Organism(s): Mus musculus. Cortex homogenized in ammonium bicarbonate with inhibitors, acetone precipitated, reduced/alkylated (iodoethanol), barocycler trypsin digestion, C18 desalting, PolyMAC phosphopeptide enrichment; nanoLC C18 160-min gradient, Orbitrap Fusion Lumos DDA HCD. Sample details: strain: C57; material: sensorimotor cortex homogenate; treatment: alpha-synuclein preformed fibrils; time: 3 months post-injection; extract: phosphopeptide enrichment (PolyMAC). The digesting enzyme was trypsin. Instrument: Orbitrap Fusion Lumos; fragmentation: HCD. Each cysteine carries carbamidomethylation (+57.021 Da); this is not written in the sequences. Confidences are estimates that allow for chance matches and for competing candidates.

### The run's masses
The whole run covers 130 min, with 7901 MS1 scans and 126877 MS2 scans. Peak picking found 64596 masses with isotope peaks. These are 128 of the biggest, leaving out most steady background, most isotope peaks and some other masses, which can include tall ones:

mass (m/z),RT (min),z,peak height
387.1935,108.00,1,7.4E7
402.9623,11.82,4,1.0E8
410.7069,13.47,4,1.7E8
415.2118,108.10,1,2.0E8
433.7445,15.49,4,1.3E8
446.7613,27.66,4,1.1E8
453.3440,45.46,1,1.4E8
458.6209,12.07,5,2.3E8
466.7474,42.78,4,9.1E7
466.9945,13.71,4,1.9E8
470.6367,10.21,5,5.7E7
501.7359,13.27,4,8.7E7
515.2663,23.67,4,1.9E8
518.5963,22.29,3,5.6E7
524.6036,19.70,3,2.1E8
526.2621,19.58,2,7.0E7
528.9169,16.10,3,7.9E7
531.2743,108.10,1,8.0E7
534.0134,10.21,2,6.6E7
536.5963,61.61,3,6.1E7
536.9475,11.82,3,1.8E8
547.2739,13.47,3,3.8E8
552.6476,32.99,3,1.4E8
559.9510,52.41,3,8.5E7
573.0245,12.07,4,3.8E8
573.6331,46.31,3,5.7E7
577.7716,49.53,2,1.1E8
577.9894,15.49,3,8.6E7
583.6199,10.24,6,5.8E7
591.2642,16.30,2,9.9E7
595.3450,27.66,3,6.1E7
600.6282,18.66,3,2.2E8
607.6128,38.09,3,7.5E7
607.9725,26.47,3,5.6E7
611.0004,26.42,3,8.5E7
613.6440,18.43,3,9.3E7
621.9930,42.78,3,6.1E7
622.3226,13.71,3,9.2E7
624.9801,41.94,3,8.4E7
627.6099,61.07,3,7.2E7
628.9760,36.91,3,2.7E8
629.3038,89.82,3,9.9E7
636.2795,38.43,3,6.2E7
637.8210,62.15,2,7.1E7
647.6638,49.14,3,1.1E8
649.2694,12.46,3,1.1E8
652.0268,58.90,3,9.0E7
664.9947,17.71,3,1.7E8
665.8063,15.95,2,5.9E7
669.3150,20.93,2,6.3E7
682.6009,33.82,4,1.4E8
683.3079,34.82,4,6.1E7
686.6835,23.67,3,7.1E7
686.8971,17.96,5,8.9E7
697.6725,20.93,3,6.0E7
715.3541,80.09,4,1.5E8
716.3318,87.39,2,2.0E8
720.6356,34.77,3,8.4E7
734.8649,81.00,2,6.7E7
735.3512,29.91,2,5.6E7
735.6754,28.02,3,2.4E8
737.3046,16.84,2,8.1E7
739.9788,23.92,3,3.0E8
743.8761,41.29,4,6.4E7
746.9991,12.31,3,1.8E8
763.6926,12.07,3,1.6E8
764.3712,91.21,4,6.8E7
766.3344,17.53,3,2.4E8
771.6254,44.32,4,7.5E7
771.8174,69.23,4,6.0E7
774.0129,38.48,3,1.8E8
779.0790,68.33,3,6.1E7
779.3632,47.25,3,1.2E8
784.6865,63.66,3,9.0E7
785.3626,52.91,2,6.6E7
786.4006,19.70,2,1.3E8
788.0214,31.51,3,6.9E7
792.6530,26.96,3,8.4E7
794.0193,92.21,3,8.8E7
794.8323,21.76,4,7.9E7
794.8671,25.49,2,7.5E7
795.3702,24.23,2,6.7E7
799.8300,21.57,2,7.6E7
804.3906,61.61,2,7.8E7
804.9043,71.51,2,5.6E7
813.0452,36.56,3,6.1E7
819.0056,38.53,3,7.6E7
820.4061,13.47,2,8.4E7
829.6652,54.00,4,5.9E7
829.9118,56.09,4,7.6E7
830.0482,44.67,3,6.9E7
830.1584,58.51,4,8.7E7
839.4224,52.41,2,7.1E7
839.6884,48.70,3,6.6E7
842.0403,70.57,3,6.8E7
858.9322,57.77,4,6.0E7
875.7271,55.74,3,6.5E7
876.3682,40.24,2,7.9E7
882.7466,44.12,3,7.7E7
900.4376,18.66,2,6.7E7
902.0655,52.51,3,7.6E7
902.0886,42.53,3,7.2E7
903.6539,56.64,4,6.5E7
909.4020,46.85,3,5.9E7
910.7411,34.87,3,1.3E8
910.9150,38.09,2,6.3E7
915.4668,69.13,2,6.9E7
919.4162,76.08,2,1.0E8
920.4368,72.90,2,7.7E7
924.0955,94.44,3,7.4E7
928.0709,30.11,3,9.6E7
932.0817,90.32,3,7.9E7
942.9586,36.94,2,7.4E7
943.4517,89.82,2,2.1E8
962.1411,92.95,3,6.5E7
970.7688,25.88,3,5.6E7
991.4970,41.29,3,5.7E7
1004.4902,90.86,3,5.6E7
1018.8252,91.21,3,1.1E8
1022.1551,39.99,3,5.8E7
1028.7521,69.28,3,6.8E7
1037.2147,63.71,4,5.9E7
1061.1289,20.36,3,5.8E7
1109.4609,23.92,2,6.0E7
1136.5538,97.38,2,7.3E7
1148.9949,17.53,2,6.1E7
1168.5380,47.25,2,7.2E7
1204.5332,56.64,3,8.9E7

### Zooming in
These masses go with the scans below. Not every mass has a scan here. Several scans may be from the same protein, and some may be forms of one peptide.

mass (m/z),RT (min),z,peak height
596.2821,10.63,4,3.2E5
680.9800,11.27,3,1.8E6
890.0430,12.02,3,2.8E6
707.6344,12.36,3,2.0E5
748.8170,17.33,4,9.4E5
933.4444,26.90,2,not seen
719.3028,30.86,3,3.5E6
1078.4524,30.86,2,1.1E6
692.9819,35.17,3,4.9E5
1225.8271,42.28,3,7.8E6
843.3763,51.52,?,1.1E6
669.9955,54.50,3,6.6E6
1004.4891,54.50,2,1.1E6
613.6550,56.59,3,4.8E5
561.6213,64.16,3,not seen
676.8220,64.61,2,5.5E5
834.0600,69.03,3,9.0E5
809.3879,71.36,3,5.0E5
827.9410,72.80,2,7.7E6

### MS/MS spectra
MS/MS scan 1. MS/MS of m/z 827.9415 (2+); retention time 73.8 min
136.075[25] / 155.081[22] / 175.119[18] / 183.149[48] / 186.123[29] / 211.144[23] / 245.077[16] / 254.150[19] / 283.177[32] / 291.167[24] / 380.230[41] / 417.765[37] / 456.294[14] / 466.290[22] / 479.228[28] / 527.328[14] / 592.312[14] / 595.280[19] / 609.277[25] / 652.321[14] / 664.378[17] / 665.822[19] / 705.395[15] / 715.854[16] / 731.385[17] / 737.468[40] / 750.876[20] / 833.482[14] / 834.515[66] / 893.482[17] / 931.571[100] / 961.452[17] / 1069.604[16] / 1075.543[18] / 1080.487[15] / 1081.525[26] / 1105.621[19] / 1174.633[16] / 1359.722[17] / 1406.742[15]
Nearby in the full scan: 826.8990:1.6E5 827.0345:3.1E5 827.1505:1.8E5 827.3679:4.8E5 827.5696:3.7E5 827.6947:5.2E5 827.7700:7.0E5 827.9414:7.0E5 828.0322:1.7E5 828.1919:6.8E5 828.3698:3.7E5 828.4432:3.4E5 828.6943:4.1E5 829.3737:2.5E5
Hits:
- KLLPWVPPSWCGSK - 70%
Protein: Uncharacterized protein (4930421J07Rik, Q8C615), if the peptide is right
What each peak is: 291.167 -> y3, 417.765 -> b7^2+, 466.290 -> b8^2+, 737.468 -> b6, 834.515 -> b7, 931.571 -> b8

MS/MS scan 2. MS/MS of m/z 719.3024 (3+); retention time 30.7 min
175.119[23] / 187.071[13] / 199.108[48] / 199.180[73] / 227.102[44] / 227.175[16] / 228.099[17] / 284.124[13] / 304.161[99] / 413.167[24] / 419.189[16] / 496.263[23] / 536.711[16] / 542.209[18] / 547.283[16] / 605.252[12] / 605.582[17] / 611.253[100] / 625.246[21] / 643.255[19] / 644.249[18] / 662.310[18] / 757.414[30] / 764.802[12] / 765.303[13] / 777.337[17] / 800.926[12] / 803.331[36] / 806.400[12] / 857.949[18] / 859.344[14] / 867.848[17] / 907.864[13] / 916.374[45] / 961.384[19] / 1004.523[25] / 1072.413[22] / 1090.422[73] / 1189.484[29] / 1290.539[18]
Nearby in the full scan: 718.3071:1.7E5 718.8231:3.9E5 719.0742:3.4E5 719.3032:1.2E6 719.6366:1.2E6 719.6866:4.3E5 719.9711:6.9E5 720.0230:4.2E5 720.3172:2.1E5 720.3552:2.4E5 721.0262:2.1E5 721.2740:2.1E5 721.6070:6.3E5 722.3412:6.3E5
Hits:
- LLPEGEETVES(+79.97)DDDKDER - 99%
Protein: UPF0690 protein C1orf52 homolog (Q9CWU4)
What each peak is: 175.119 -> y1, 187.071 -> internal EG, 199.108 -> internal PE-CO, 199.180 -> a2, 227.102 -> internal PE, 227.175 -> b2, 284.124 -> internal PEG, 304.161 -> y2, 413.167 -> internal PEGE, 419.189 -> y3, 542.209 -> internal PEGEE, 547.283 -> y4, 643.255 -> internal PEGEET, 662.310 -> y5, 777.337 -> y6, 803.331 -> y14-H3PO4^2+, 867.848 -> y15-H3PO4^2+, 916.374 -> y16-H3PO4^2+, 961.384 -> y8-H3PO4, 1090.422 -> y9-H3PO4, 1290.539 -> y11-H3PO4

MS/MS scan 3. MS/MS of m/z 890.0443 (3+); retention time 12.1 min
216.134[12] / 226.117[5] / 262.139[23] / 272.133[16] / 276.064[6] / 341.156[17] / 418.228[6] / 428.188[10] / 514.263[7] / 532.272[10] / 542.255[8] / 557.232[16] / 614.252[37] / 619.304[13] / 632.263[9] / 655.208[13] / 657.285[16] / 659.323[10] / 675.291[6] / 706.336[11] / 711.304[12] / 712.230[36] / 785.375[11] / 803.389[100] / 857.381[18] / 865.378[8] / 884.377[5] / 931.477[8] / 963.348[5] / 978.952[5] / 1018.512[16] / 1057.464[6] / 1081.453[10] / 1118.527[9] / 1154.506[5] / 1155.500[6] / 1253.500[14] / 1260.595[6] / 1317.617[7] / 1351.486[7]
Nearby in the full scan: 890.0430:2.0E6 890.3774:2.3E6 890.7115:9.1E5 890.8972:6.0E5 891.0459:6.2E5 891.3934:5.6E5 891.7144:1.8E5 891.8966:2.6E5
Hits:
- RDS(+79.97)SEGPPGSEGDGGGQSKPSSGGGVDK - 80%
- RDSS(+79.97)EGPPGSEGDGGGQSKPSSGGGVDK - 20%
Protein: SNF-related serine/threonine-protein kinase (Snrk, Q8VDU5)
What each peak is for the leading candidate: 216.134 -> internal SK, 262.139 -> y2, 272.133 -> b2, 341.156 -> b3-H3PO4, 418.228 -> y4, 428.188 -> b4-H3PO4, 514.263 -> y6-H2O, 532.272 -> y6, 557.232 -> b5-H3PO4, 614.252 -> b6-H3PO4, 619.304 -> y7, 655.208 -> b5, 659.323 -> y15^2+, 706.336 -> y8, 711.304 -> b7-H3PO4, 712.230 -> b6, 785.375 -> y9-H2O, 803.389 -> y9, 857.381 -> prec-H3PO4^3+, 865.378 -> b9-H3PO4, 884.377 -> prec-NH3^3+, 931.477 -> y10, 963.348 -> b9, 978.952 -> y22^2+, 1018.512 -> y11, 1081.453 -> b11-H3PO4, 1253.500 -> b13-H3PO4, 1260.595 -> y14, 1317.617 -> y15, 1351.486 -> b13

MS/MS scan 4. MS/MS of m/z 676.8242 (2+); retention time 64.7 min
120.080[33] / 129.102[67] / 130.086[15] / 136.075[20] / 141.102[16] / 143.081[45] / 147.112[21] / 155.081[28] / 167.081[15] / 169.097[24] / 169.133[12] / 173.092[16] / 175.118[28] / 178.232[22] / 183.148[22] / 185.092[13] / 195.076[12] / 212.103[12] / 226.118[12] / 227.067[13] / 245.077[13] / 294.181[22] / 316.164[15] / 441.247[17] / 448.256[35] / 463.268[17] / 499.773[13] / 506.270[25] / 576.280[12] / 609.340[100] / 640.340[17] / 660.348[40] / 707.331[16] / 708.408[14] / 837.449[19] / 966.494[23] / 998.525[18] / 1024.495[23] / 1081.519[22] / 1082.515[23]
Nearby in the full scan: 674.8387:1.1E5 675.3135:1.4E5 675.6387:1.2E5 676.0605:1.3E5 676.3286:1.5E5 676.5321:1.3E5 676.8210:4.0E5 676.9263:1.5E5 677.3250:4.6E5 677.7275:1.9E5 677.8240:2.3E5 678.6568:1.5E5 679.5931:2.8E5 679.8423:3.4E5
Hits:
- AAEDEEVPAFFK - 99%
Protein: Dihydropyrimidinase-related protein 2 (Dpysl2, A0AAQ4VMY7)
What each peak is: 120.080 -> imm(F), 129.102 -> y1-H2O, 130.086 -> y1-NH3, 143.081 -> b2, 147.112 -> y1, 294.181 -> y2, 316.164 -> internal PAF, 441.247 -> y3, 609.340 -> y5, 708.408 -> y6, 837.449 -> y7, 966.494 -> y8, 1081.519 -> y9, 1082.515 -> y9 iso1

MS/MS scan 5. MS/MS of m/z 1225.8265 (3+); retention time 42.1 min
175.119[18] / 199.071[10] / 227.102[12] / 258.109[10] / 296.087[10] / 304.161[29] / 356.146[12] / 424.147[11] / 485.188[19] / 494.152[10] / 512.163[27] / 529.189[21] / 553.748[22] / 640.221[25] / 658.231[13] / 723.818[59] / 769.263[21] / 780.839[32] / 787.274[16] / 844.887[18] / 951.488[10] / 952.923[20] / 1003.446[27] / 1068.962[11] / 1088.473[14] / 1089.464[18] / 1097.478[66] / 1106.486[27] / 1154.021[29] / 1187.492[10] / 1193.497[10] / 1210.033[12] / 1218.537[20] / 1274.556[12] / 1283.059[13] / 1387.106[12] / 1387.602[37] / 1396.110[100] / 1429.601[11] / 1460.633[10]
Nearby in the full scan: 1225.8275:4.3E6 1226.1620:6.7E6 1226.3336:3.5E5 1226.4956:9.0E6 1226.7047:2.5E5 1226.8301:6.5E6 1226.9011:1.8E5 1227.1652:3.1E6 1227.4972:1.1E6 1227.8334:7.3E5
Hits:
- ES(+79.97)ESDQEPEEEIGMTSEKNPQDEQERMEER - 55%
- ESES(+79.97)DQEPEEEIGMTSEKNPQDEQERMEER - 40%
Protein: a variant or close relative of Ankyrin-2 (Ank2, Q8C8R3)
What each peak is for the leading candidate: 175.119 -> y1, 199.071 -> b2-H3PO4, 227.102 -> internal EP, 258.109 -> internal QE, 304.161 -> y2, 356.146 -> internal EPE, 485.188 -> internal EPEE, 553.748 -> y8^2+, 658.231 -> b6-H3PO4, 723.818 -> y11^2+, 780.839 -> y12^2+, 787.274 -> b7-H3PO4, 844.887 -> y13^2+, 952.923 -> y15^2+, 1003.446 -> y16^2+, 1068.962 -> y17^2+, 1088.473 -> y8-H2O, 1089.464 -> y8-NH3, 1097.478 -> y18^2+, 1106.486 -> y8, 1154.021 -> y19^2+, 1210.033 -> y20-NH3^2+, 1218.537 -> y20^2+, 1274.556 -> y21-NH3^2+, 1283.059 -> y21^2+, 1387.106 -> y23-H2O^2+, 1387.602 -> y23-NH3^2+, 1396.110 -> y23^2+, 1429.601 -> y11-NH3, 1460.633 -> y24^2+

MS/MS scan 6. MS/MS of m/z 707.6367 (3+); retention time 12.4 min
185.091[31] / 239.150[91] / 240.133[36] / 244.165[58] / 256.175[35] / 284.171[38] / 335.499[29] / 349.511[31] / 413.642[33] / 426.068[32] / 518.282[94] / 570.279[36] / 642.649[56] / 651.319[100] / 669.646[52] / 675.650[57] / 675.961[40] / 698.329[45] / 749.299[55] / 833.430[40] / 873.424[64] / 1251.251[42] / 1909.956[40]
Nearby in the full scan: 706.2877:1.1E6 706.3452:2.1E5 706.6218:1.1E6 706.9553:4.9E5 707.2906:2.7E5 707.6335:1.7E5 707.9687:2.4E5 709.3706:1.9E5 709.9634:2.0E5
Hits:
- VRPNS(+79.97)DLSNSTGQS(+79.97)PHHK - 75%
- VRPNS(+79.97)DLSNST(+79.97)GQSPHHK - 5%
Protein: MAP/microtubule affinity-regulating kinase 3 (Mark3, Q03141), if the peptide is right
What each peak is for the leading candidate: 239.150 -> b2-NH3, 256.175 -> b2, 284.171 -> y2, 518.282 -> y4, 651.319 -> b6-H3PO4, 749.299 -> b6, 873.424 -> y8-H3PO4

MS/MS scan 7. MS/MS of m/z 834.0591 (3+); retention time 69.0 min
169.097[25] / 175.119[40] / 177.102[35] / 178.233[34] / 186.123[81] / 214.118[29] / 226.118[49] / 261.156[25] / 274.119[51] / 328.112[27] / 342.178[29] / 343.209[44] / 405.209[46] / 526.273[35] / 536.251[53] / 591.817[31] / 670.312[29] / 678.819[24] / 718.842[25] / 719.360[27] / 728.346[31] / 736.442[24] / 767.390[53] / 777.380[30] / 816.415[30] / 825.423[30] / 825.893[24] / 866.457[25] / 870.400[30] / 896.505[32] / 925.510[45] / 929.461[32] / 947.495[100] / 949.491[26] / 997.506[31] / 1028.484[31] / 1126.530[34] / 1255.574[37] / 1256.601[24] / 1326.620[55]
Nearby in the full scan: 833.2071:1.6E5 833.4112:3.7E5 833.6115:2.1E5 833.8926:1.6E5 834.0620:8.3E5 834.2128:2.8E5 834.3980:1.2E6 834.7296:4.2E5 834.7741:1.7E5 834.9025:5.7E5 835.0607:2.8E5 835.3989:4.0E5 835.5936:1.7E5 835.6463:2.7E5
Hits:
- GFS(+79.97)EEQLRQGQNVIGLQMGSNK - 90%
Protein: Transgelin-3 (Tagln3, Q9R1Q8)
What each peak is: 177.102 -> a2, 261.156 -> y2, 274.119 -> b3-H3PO4, 405.209 -> y4, 536.251 -> y5, 678.819 -> b12-H3PO4^2+, 728.346 -> b13-H3PO4^2+, 777.380 -> y7, 816.415 -> y8-H2O, 929.461 -> b8-H3PO4, 947.495 -> y9
Probably mixed in: NVQAEEMVEFSSGLK [z=2] - 214.118 -> b2, 342.178 -> b3, 767.390 -> y7, 866.457 -> y8, 997.506 -> y9, 1326.620 -> y12

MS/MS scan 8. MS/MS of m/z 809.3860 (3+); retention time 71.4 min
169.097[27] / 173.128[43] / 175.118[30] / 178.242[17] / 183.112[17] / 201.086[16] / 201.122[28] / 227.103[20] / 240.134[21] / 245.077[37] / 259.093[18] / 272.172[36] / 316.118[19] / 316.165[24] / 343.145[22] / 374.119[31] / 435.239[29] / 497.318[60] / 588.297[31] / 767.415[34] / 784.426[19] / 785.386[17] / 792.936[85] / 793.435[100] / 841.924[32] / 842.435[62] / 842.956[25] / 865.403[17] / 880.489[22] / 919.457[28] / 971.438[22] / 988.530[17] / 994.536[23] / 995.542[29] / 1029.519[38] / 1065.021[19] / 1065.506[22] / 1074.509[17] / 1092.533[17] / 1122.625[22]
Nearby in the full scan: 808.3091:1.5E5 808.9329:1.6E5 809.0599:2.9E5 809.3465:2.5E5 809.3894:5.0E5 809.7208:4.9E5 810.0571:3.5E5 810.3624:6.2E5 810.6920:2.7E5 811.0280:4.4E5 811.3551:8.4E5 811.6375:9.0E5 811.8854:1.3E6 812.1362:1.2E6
Hits:
- AAEDEEVPAFFKNLGSGS(+79.97)PKPR - 80%
- AAEDEEVPAFFKNLGS(+79.97)GSPKPR - 10%
Protein: Dihydropyrimidinase-related protein 2 (Dpysl2, A0AAQ4VMY7)
What each peak is for the leading candidate: 175.118 -> y1, 272.172 -> y2, 316.165 -> internal PAF, 374.119 -> internal EDE, 497.318 -> y4, 767.415 -> y8-H3PO4, 792.936 -> y15-H3PO4^2+, 793.435 -> y15-H3PO4^2+ iso1, 841.924 -> y15^2+, 865.403 -> y8, 880.489 -> y9-H3PO4, 994.536 -> y10-H3PO4, 1074.509 -> y10-H2O, 1092.533 -> y10, 1122.625 -> y11-H3PO4

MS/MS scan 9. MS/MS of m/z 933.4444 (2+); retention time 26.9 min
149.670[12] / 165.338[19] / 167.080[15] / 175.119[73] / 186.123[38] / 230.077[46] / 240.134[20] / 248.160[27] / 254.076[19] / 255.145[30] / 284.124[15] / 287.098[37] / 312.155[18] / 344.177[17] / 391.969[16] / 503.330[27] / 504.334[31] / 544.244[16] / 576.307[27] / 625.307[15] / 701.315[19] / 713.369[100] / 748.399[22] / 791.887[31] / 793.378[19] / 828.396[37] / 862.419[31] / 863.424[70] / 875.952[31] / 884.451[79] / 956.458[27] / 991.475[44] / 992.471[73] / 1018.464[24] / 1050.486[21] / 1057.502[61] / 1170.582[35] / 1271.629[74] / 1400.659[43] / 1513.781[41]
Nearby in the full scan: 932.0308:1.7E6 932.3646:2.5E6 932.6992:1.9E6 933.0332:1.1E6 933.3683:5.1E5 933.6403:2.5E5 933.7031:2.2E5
Hits:
- GKS(+79.97)LETLTQDHSNTVR - 99%
Protein: Sodium leak channel NALCN (Nalcn, Q8BXR5)
What each peak is: 175.119 -> y1, 186.123 -> b2, 255.145 -> b3-H3PO4, 576.307 -> y5, 713.369 -> y6, 791.887 -> y14-H3PO4^2+, 828.396 -> y7, 884.451 -> prec-H3PO4^2+, 956.458 -> y8, 1057.502 -> y9, 1170.582 -> y10, 1271.629 -> y11, 1400.659 -> y12

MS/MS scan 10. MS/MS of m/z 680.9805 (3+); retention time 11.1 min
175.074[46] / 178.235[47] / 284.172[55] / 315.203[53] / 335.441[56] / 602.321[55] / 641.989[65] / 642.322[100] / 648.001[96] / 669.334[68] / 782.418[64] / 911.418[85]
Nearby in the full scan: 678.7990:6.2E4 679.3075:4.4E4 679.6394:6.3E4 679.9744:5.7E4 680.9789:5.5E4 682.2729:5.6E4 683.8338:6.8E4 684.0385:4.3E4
Hits:
- VRPNSDLSNSTGQS(+79.97)PHHK - 45%
- VRPNSDLSNS(+79.97)TGQSPHHK - 5%
- VRPNSDLS(+79.97)NSTGQSPHHK - 5%
Protein: MAP/microtubule affinity-regulating kinase 3 (Mark3, Q03141), if the peptide is right
What each peak is for the leading candidate: 284.172 -> y2, 669.334 -> b6, 782.418 -> b7

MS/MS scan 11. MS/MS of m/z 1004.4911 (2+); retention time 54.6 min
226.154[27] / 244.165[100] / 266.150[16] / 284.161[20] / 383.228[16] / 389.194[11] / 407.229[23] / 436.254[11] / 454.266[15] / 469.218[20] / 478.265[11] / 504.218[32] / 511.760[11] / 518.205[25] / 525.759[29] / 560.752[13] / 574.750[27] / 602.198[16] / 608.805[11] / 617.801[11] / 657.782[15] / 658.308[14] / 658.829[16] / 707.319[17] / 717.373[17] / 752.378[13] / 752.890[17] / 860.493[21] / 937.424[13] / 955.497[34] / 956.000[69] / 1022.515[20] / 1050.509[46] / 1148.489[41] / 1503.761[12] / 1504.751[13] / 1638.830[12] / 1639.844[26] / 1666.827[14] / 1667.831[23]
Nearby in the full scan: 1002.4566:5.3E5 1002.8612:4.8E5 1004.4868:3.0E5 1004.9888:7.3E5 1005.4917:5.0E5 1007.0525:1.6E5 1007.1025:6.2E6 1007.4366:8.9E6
Hits:
- RYS(+79.97)DHAGPAIPSVVAYPK - 90%
Protein: MAP/microtubule affinity-regulating kinase 3 (Mark3, Q03141)
What each peak is: 226.154 -> y2-H2O, 244.165 -> y2, 266.150 -> internal PSV-H2O, 284.161 -> internal PSV, 383.228 -> internal PSVV, 389.194 -> b3-H3PO4, 407.229 -> y3, 454.266 -> internal PSVVA, 469.218 -> b9-H3PO4^2+, 478.265 -> y4, 504.218 -> b4-H3PO4, 518.205 -> b9^2+, 525.759 -> b10-H3PO4^2+, 574.750 -> b10^2+, 602.198 -> b4, 617.801 -> b12-H3PO4^2+, 657.782 -> b12-H2O^2+, 707.319 -> b13-H2O^2+, 752.890 -> y15-NH3^2+, 860.493 -> y8, 937.424 -> b9-H3PO4, 955.497 -> prec-H3PO4^2+, 956.000 -> prec-H3PO4^2+ iso1, 1050.509 -> b10-H3PO4, 1148.489 -> b10, 1503.761 -> b15-H3PO4, 1666.827 -> b16-H3PO4, 1667.831 -> b16-H3PO4 iso1

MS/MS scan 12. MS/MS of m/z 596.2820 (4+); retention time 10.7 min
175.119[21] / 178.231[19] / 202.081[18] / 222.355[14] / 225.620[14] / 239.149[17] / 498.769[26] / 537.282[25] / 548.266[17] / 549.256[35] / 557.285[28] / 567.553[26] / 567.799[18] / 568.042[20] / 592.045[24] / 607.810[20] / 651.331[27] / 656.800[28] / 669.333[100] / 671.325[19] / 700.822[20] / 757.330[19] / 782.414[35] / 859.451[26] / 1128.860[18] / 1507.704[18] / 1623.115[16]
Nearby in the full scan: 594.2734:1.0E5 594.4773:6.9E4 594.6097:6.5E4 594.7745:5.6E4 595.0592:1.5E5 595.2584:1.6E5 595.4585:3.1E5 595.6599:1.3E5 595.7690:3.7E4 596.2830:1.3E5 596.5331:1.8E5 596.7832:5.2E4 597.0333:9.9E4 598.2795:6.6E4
Hits:
- VRPNSDLSNSTGQS(+79.97)PHHKGQR - 90%
Protein: MAP/microtubule affinity-regulating kinase 3 (Mark3, Q03141)
What each peak is: 175.119 -> y1, 202.081 -> internal NS, 239.149 -> b2-NH3, 537.282 -> b5-NH3, 557.285 -> y10-H3PO4^2+, 607.810 -> y11-H3PO4^2+, 651.331 -> b6-H2O, 656.800 -> y11^2+, 669.333 -> b6, 757.330 -> y13^2+, 782.414 -> b7, 859.451 -> y7

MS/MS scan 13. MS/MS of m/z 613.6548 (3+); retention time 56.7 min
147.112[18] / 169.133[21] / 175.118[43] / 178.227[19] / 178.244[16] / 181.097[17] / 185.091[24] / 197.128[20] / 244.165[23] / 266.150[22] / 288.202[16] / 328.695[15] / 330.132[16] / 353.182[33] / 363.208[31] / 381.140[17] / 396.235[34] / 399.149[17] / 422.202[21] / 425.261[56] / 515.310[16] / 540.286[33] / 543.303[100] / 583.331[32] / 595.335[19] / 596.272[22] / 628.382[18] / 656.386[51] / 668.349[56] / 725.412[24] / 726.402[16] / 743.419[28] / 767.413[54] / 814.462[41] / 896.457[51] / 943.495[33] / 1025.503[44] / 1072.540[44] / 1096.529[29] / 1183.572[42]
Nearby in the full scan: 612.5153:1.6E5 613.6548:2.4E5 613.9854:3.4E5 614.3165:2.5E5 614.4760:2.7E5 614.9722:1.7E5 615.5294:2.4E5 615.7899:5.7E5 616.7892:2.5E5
Hits:
- RAPAFLSAEEVQDHLR - 99%
Protein: Ketimine reductase mu-crystallin (Crym, O54983)
What each peak is: 175.118 -> y1, 288.202 -> y2, 328.695 -> b6^2+, 330.132 -> internal AEE, 363.208 -> b7-H2O^2+, 396.235 -> b4, 425.261 -> y3, 515.310 -> a5, 540.286 -> y4, 543.303 -> b5, 656.386 -> b6, 668.349 -> y5, 725.412 -> b7-H2O, 743.419 -> b7, 767.413 -> y6, 814.462 -> b8, 896.457 -> y7, 943.495 -> b9, 1025.503 -> y8, 1072.540 -> b10, 1096.529 -> y9, 1183.572 -> y10

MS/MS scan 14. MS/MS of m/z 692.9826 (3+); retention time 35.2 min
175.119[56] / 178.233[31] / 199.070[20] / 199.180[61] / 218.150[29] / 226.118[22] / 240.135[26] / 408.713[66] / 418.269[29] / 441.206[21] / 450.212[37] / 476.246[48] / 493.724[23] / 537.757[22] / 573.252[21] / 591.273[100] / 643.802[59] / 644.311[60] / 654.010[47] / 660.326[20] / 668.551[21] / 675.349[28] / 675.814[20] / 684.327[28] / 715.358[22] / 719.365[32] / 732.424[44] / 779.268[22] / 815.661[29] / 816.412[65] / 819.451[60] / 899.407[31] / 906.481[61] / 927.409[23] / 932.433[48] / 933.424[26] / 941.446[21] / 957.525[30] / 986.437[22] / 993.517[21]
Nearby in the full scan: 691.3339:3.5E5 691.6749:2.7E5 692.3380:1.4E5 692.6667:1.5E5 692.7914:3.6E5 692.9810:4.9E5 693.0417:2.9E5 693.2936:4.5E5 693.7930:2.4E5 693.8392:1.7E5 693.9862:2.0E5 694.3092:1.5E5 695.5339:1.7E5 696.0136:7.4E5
Hits:
- KSAELDAS(+79.97)DSSSSSNLSLAK - 80%
- KSAELDASDS(+79.97)SSSSNLSLAK - 5%
Protein: MAP/microtubule affinity-regulating kinase 3 (Mark3, Q03141)
What each peak is for the leading candidate: 218.150 -> y2, 418.269 -> y4, 450.212 -> b9-H3PO4^2+, 493.724 -> b10-H3PO4^2+, 660.326 -> prec-H3PO4^3+, 715.358 -> b7, 732.424 -> y7, 819.451 -> y8, 899.407 -> b9-H3PO4, 906.481 -> y9, 986.437 -> b10-H3PO4, 993.517 -> y10

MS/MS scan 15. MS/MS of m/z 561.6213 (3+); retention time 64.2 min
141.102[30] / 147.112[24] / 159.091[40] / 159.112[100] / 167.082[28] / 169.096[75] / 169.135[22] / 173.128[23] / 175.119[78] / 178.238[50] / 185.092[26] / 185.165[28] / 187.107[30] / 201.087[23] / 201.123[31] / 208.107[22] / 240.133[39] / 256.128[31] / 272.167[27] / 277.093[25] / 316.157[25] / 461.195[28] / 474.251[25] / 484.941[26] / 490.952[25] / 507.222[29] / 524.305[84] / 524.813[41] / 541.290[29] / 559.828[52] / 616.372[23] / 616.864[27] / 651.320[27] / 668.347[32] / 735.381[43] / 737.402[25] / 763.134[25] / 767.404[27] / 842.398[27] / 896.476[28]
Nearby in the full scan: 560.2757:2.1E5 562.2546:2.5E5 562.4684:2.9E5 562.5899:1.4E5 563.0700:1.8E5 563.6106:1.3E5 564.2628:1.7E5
Compared with scan 13, this peptide measures about 156.10 Da lighter. Recurring here: that scan's y1, y5 and y6. Moved by the same mass: that scan's b4 to 240.133 (b3 here).
Hits:
- APAFLSAEEVQDHLR - 90%
Protein: Ketimine reductase mu-crystallin (Crym, O54983)
What each peak is: 141.102 -> a2, 169.096 -> b2, 175.119 -> y1, 240.133 -> b3, 651.320 -> y5-NH3, 668.347 -> y5, 767.404 -> y6

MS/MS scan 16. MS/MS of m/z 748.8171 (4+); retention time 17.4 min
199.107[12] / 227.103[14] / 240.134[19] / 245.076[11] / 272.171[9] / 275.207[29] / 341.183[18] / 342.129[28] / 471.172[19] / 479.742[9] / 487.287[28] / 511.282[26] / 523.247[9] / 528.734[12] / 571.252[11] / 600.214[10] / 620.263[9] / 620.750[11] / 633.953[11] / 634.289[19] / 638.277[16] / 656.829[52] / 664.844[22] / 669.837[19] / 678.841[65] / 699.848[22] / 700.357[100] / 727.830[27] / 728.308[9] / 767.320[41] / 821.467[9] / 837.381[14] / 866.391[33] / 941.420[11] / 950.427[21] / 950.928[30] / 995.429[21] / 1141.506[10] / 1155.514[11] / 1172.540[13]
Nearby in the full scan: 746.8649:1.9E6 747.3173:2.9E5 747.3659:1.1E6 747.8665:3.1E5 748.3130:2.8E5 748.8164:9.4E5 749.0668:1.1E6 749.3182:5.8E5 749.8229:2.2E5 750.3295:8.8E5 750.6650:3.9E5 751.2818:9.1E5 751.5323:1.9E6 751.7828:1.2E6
Hits: no reliable match

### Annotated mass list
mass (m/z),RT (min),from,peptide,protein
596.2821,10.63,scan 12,VRPNSDLSNSTGQS(+79.97)PHHKGQR,Mark3
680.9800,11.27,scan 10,VRPNSDLSNSTGQS(+79.97)PHHK (only a guess),"Mark3, if the peptide is right"
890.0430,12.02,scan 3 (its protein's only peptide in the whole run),RDS(+79.97)SEGPPGSEGDGGGQSKPSSGGGVDK (site uncertain),Snrk (rests on one peptide)
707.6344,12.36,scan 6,VRPNS(+79.97)DLSNSTGQS(+79.97)PHHK (uncertain),"Mark3, if the peptide is right"
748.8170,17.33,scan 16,not assigned,-
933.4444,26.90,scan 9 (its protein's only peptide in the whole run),GKS(+79.97)LETLTQDHSNTVR,Nalcn (rests on one peptide)
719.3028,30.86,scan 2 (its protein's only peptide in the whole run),LLPEGEETVES(+79.97)DDDKDER,UPF0690 protein C1orf52 homolog (Q9CWU4) (rests on one peptide)
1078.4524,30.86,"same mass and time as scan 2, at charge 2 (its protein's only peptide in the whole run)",LLPEGEETVES(+79.97)DDDKDER,UPF0690 protein C1orf52 homolog (Q9CWU4) (rests on one peptide)
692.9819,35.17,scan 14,KSAELDAS(+79.97)DSSSSSNLSLAK (site uncertain),Mark3
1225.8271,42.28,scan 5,ES(+79.97)ESDQEPEEEIGMTSEKNPQDEQERMEER (site uncertain),a variant or close relative of Ank2
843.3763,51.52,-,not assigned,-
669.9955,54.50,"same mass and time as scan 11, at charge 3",RYS(+79.97)DHAGPAIPSVVAYPK,Mark3
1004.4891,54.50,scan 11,RYS(+79.97)DHAGPAIPSVVAYPK,Mark3
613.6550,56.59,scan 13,RAPAFLSAEEVQDHLR,Crym
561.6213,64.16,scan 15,APAFLSAEEVQDHLR,Crym
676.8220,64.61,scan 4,AAEDEEVPAFFK,Dpysl2
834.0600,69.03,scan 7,GFS(+79.97)EEQLRQGQNVIGLQMGSNK,Tagln3
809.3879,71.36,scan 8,AAEDEEVPAFFKNLGSGS(+79.97)PKPR (site uncertain),Dpysl2
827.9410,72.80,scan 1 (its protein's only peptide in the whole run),KLLPWVPPSWCGSK (uncertain),"Uncharacterized protein (Q8C615), if the peptide is right (rests on one peptide)"

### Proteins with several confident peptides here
- Scans 4 and 8: 2 peptides of Dihydropyrimidinase-related protein 2 (Dpysl2, A0AAQ4VMY7). These scans cover residues 10-31 of its 673 residues.
- Scans 11, 12 and 14: 3 peptides of MAP/microtubule affinity-regulating kinase 3 (Mark3, Q03141). These scans cover residues 367-407 and 417-434 of its 753 residues. Scans 6 and 10 may belong here too.
- Scans 13 and 15: 2 peptides of Ketimine reductase mu-crystallin (Crym, O54983). These scans cover residues 3-18 of its 313 residues.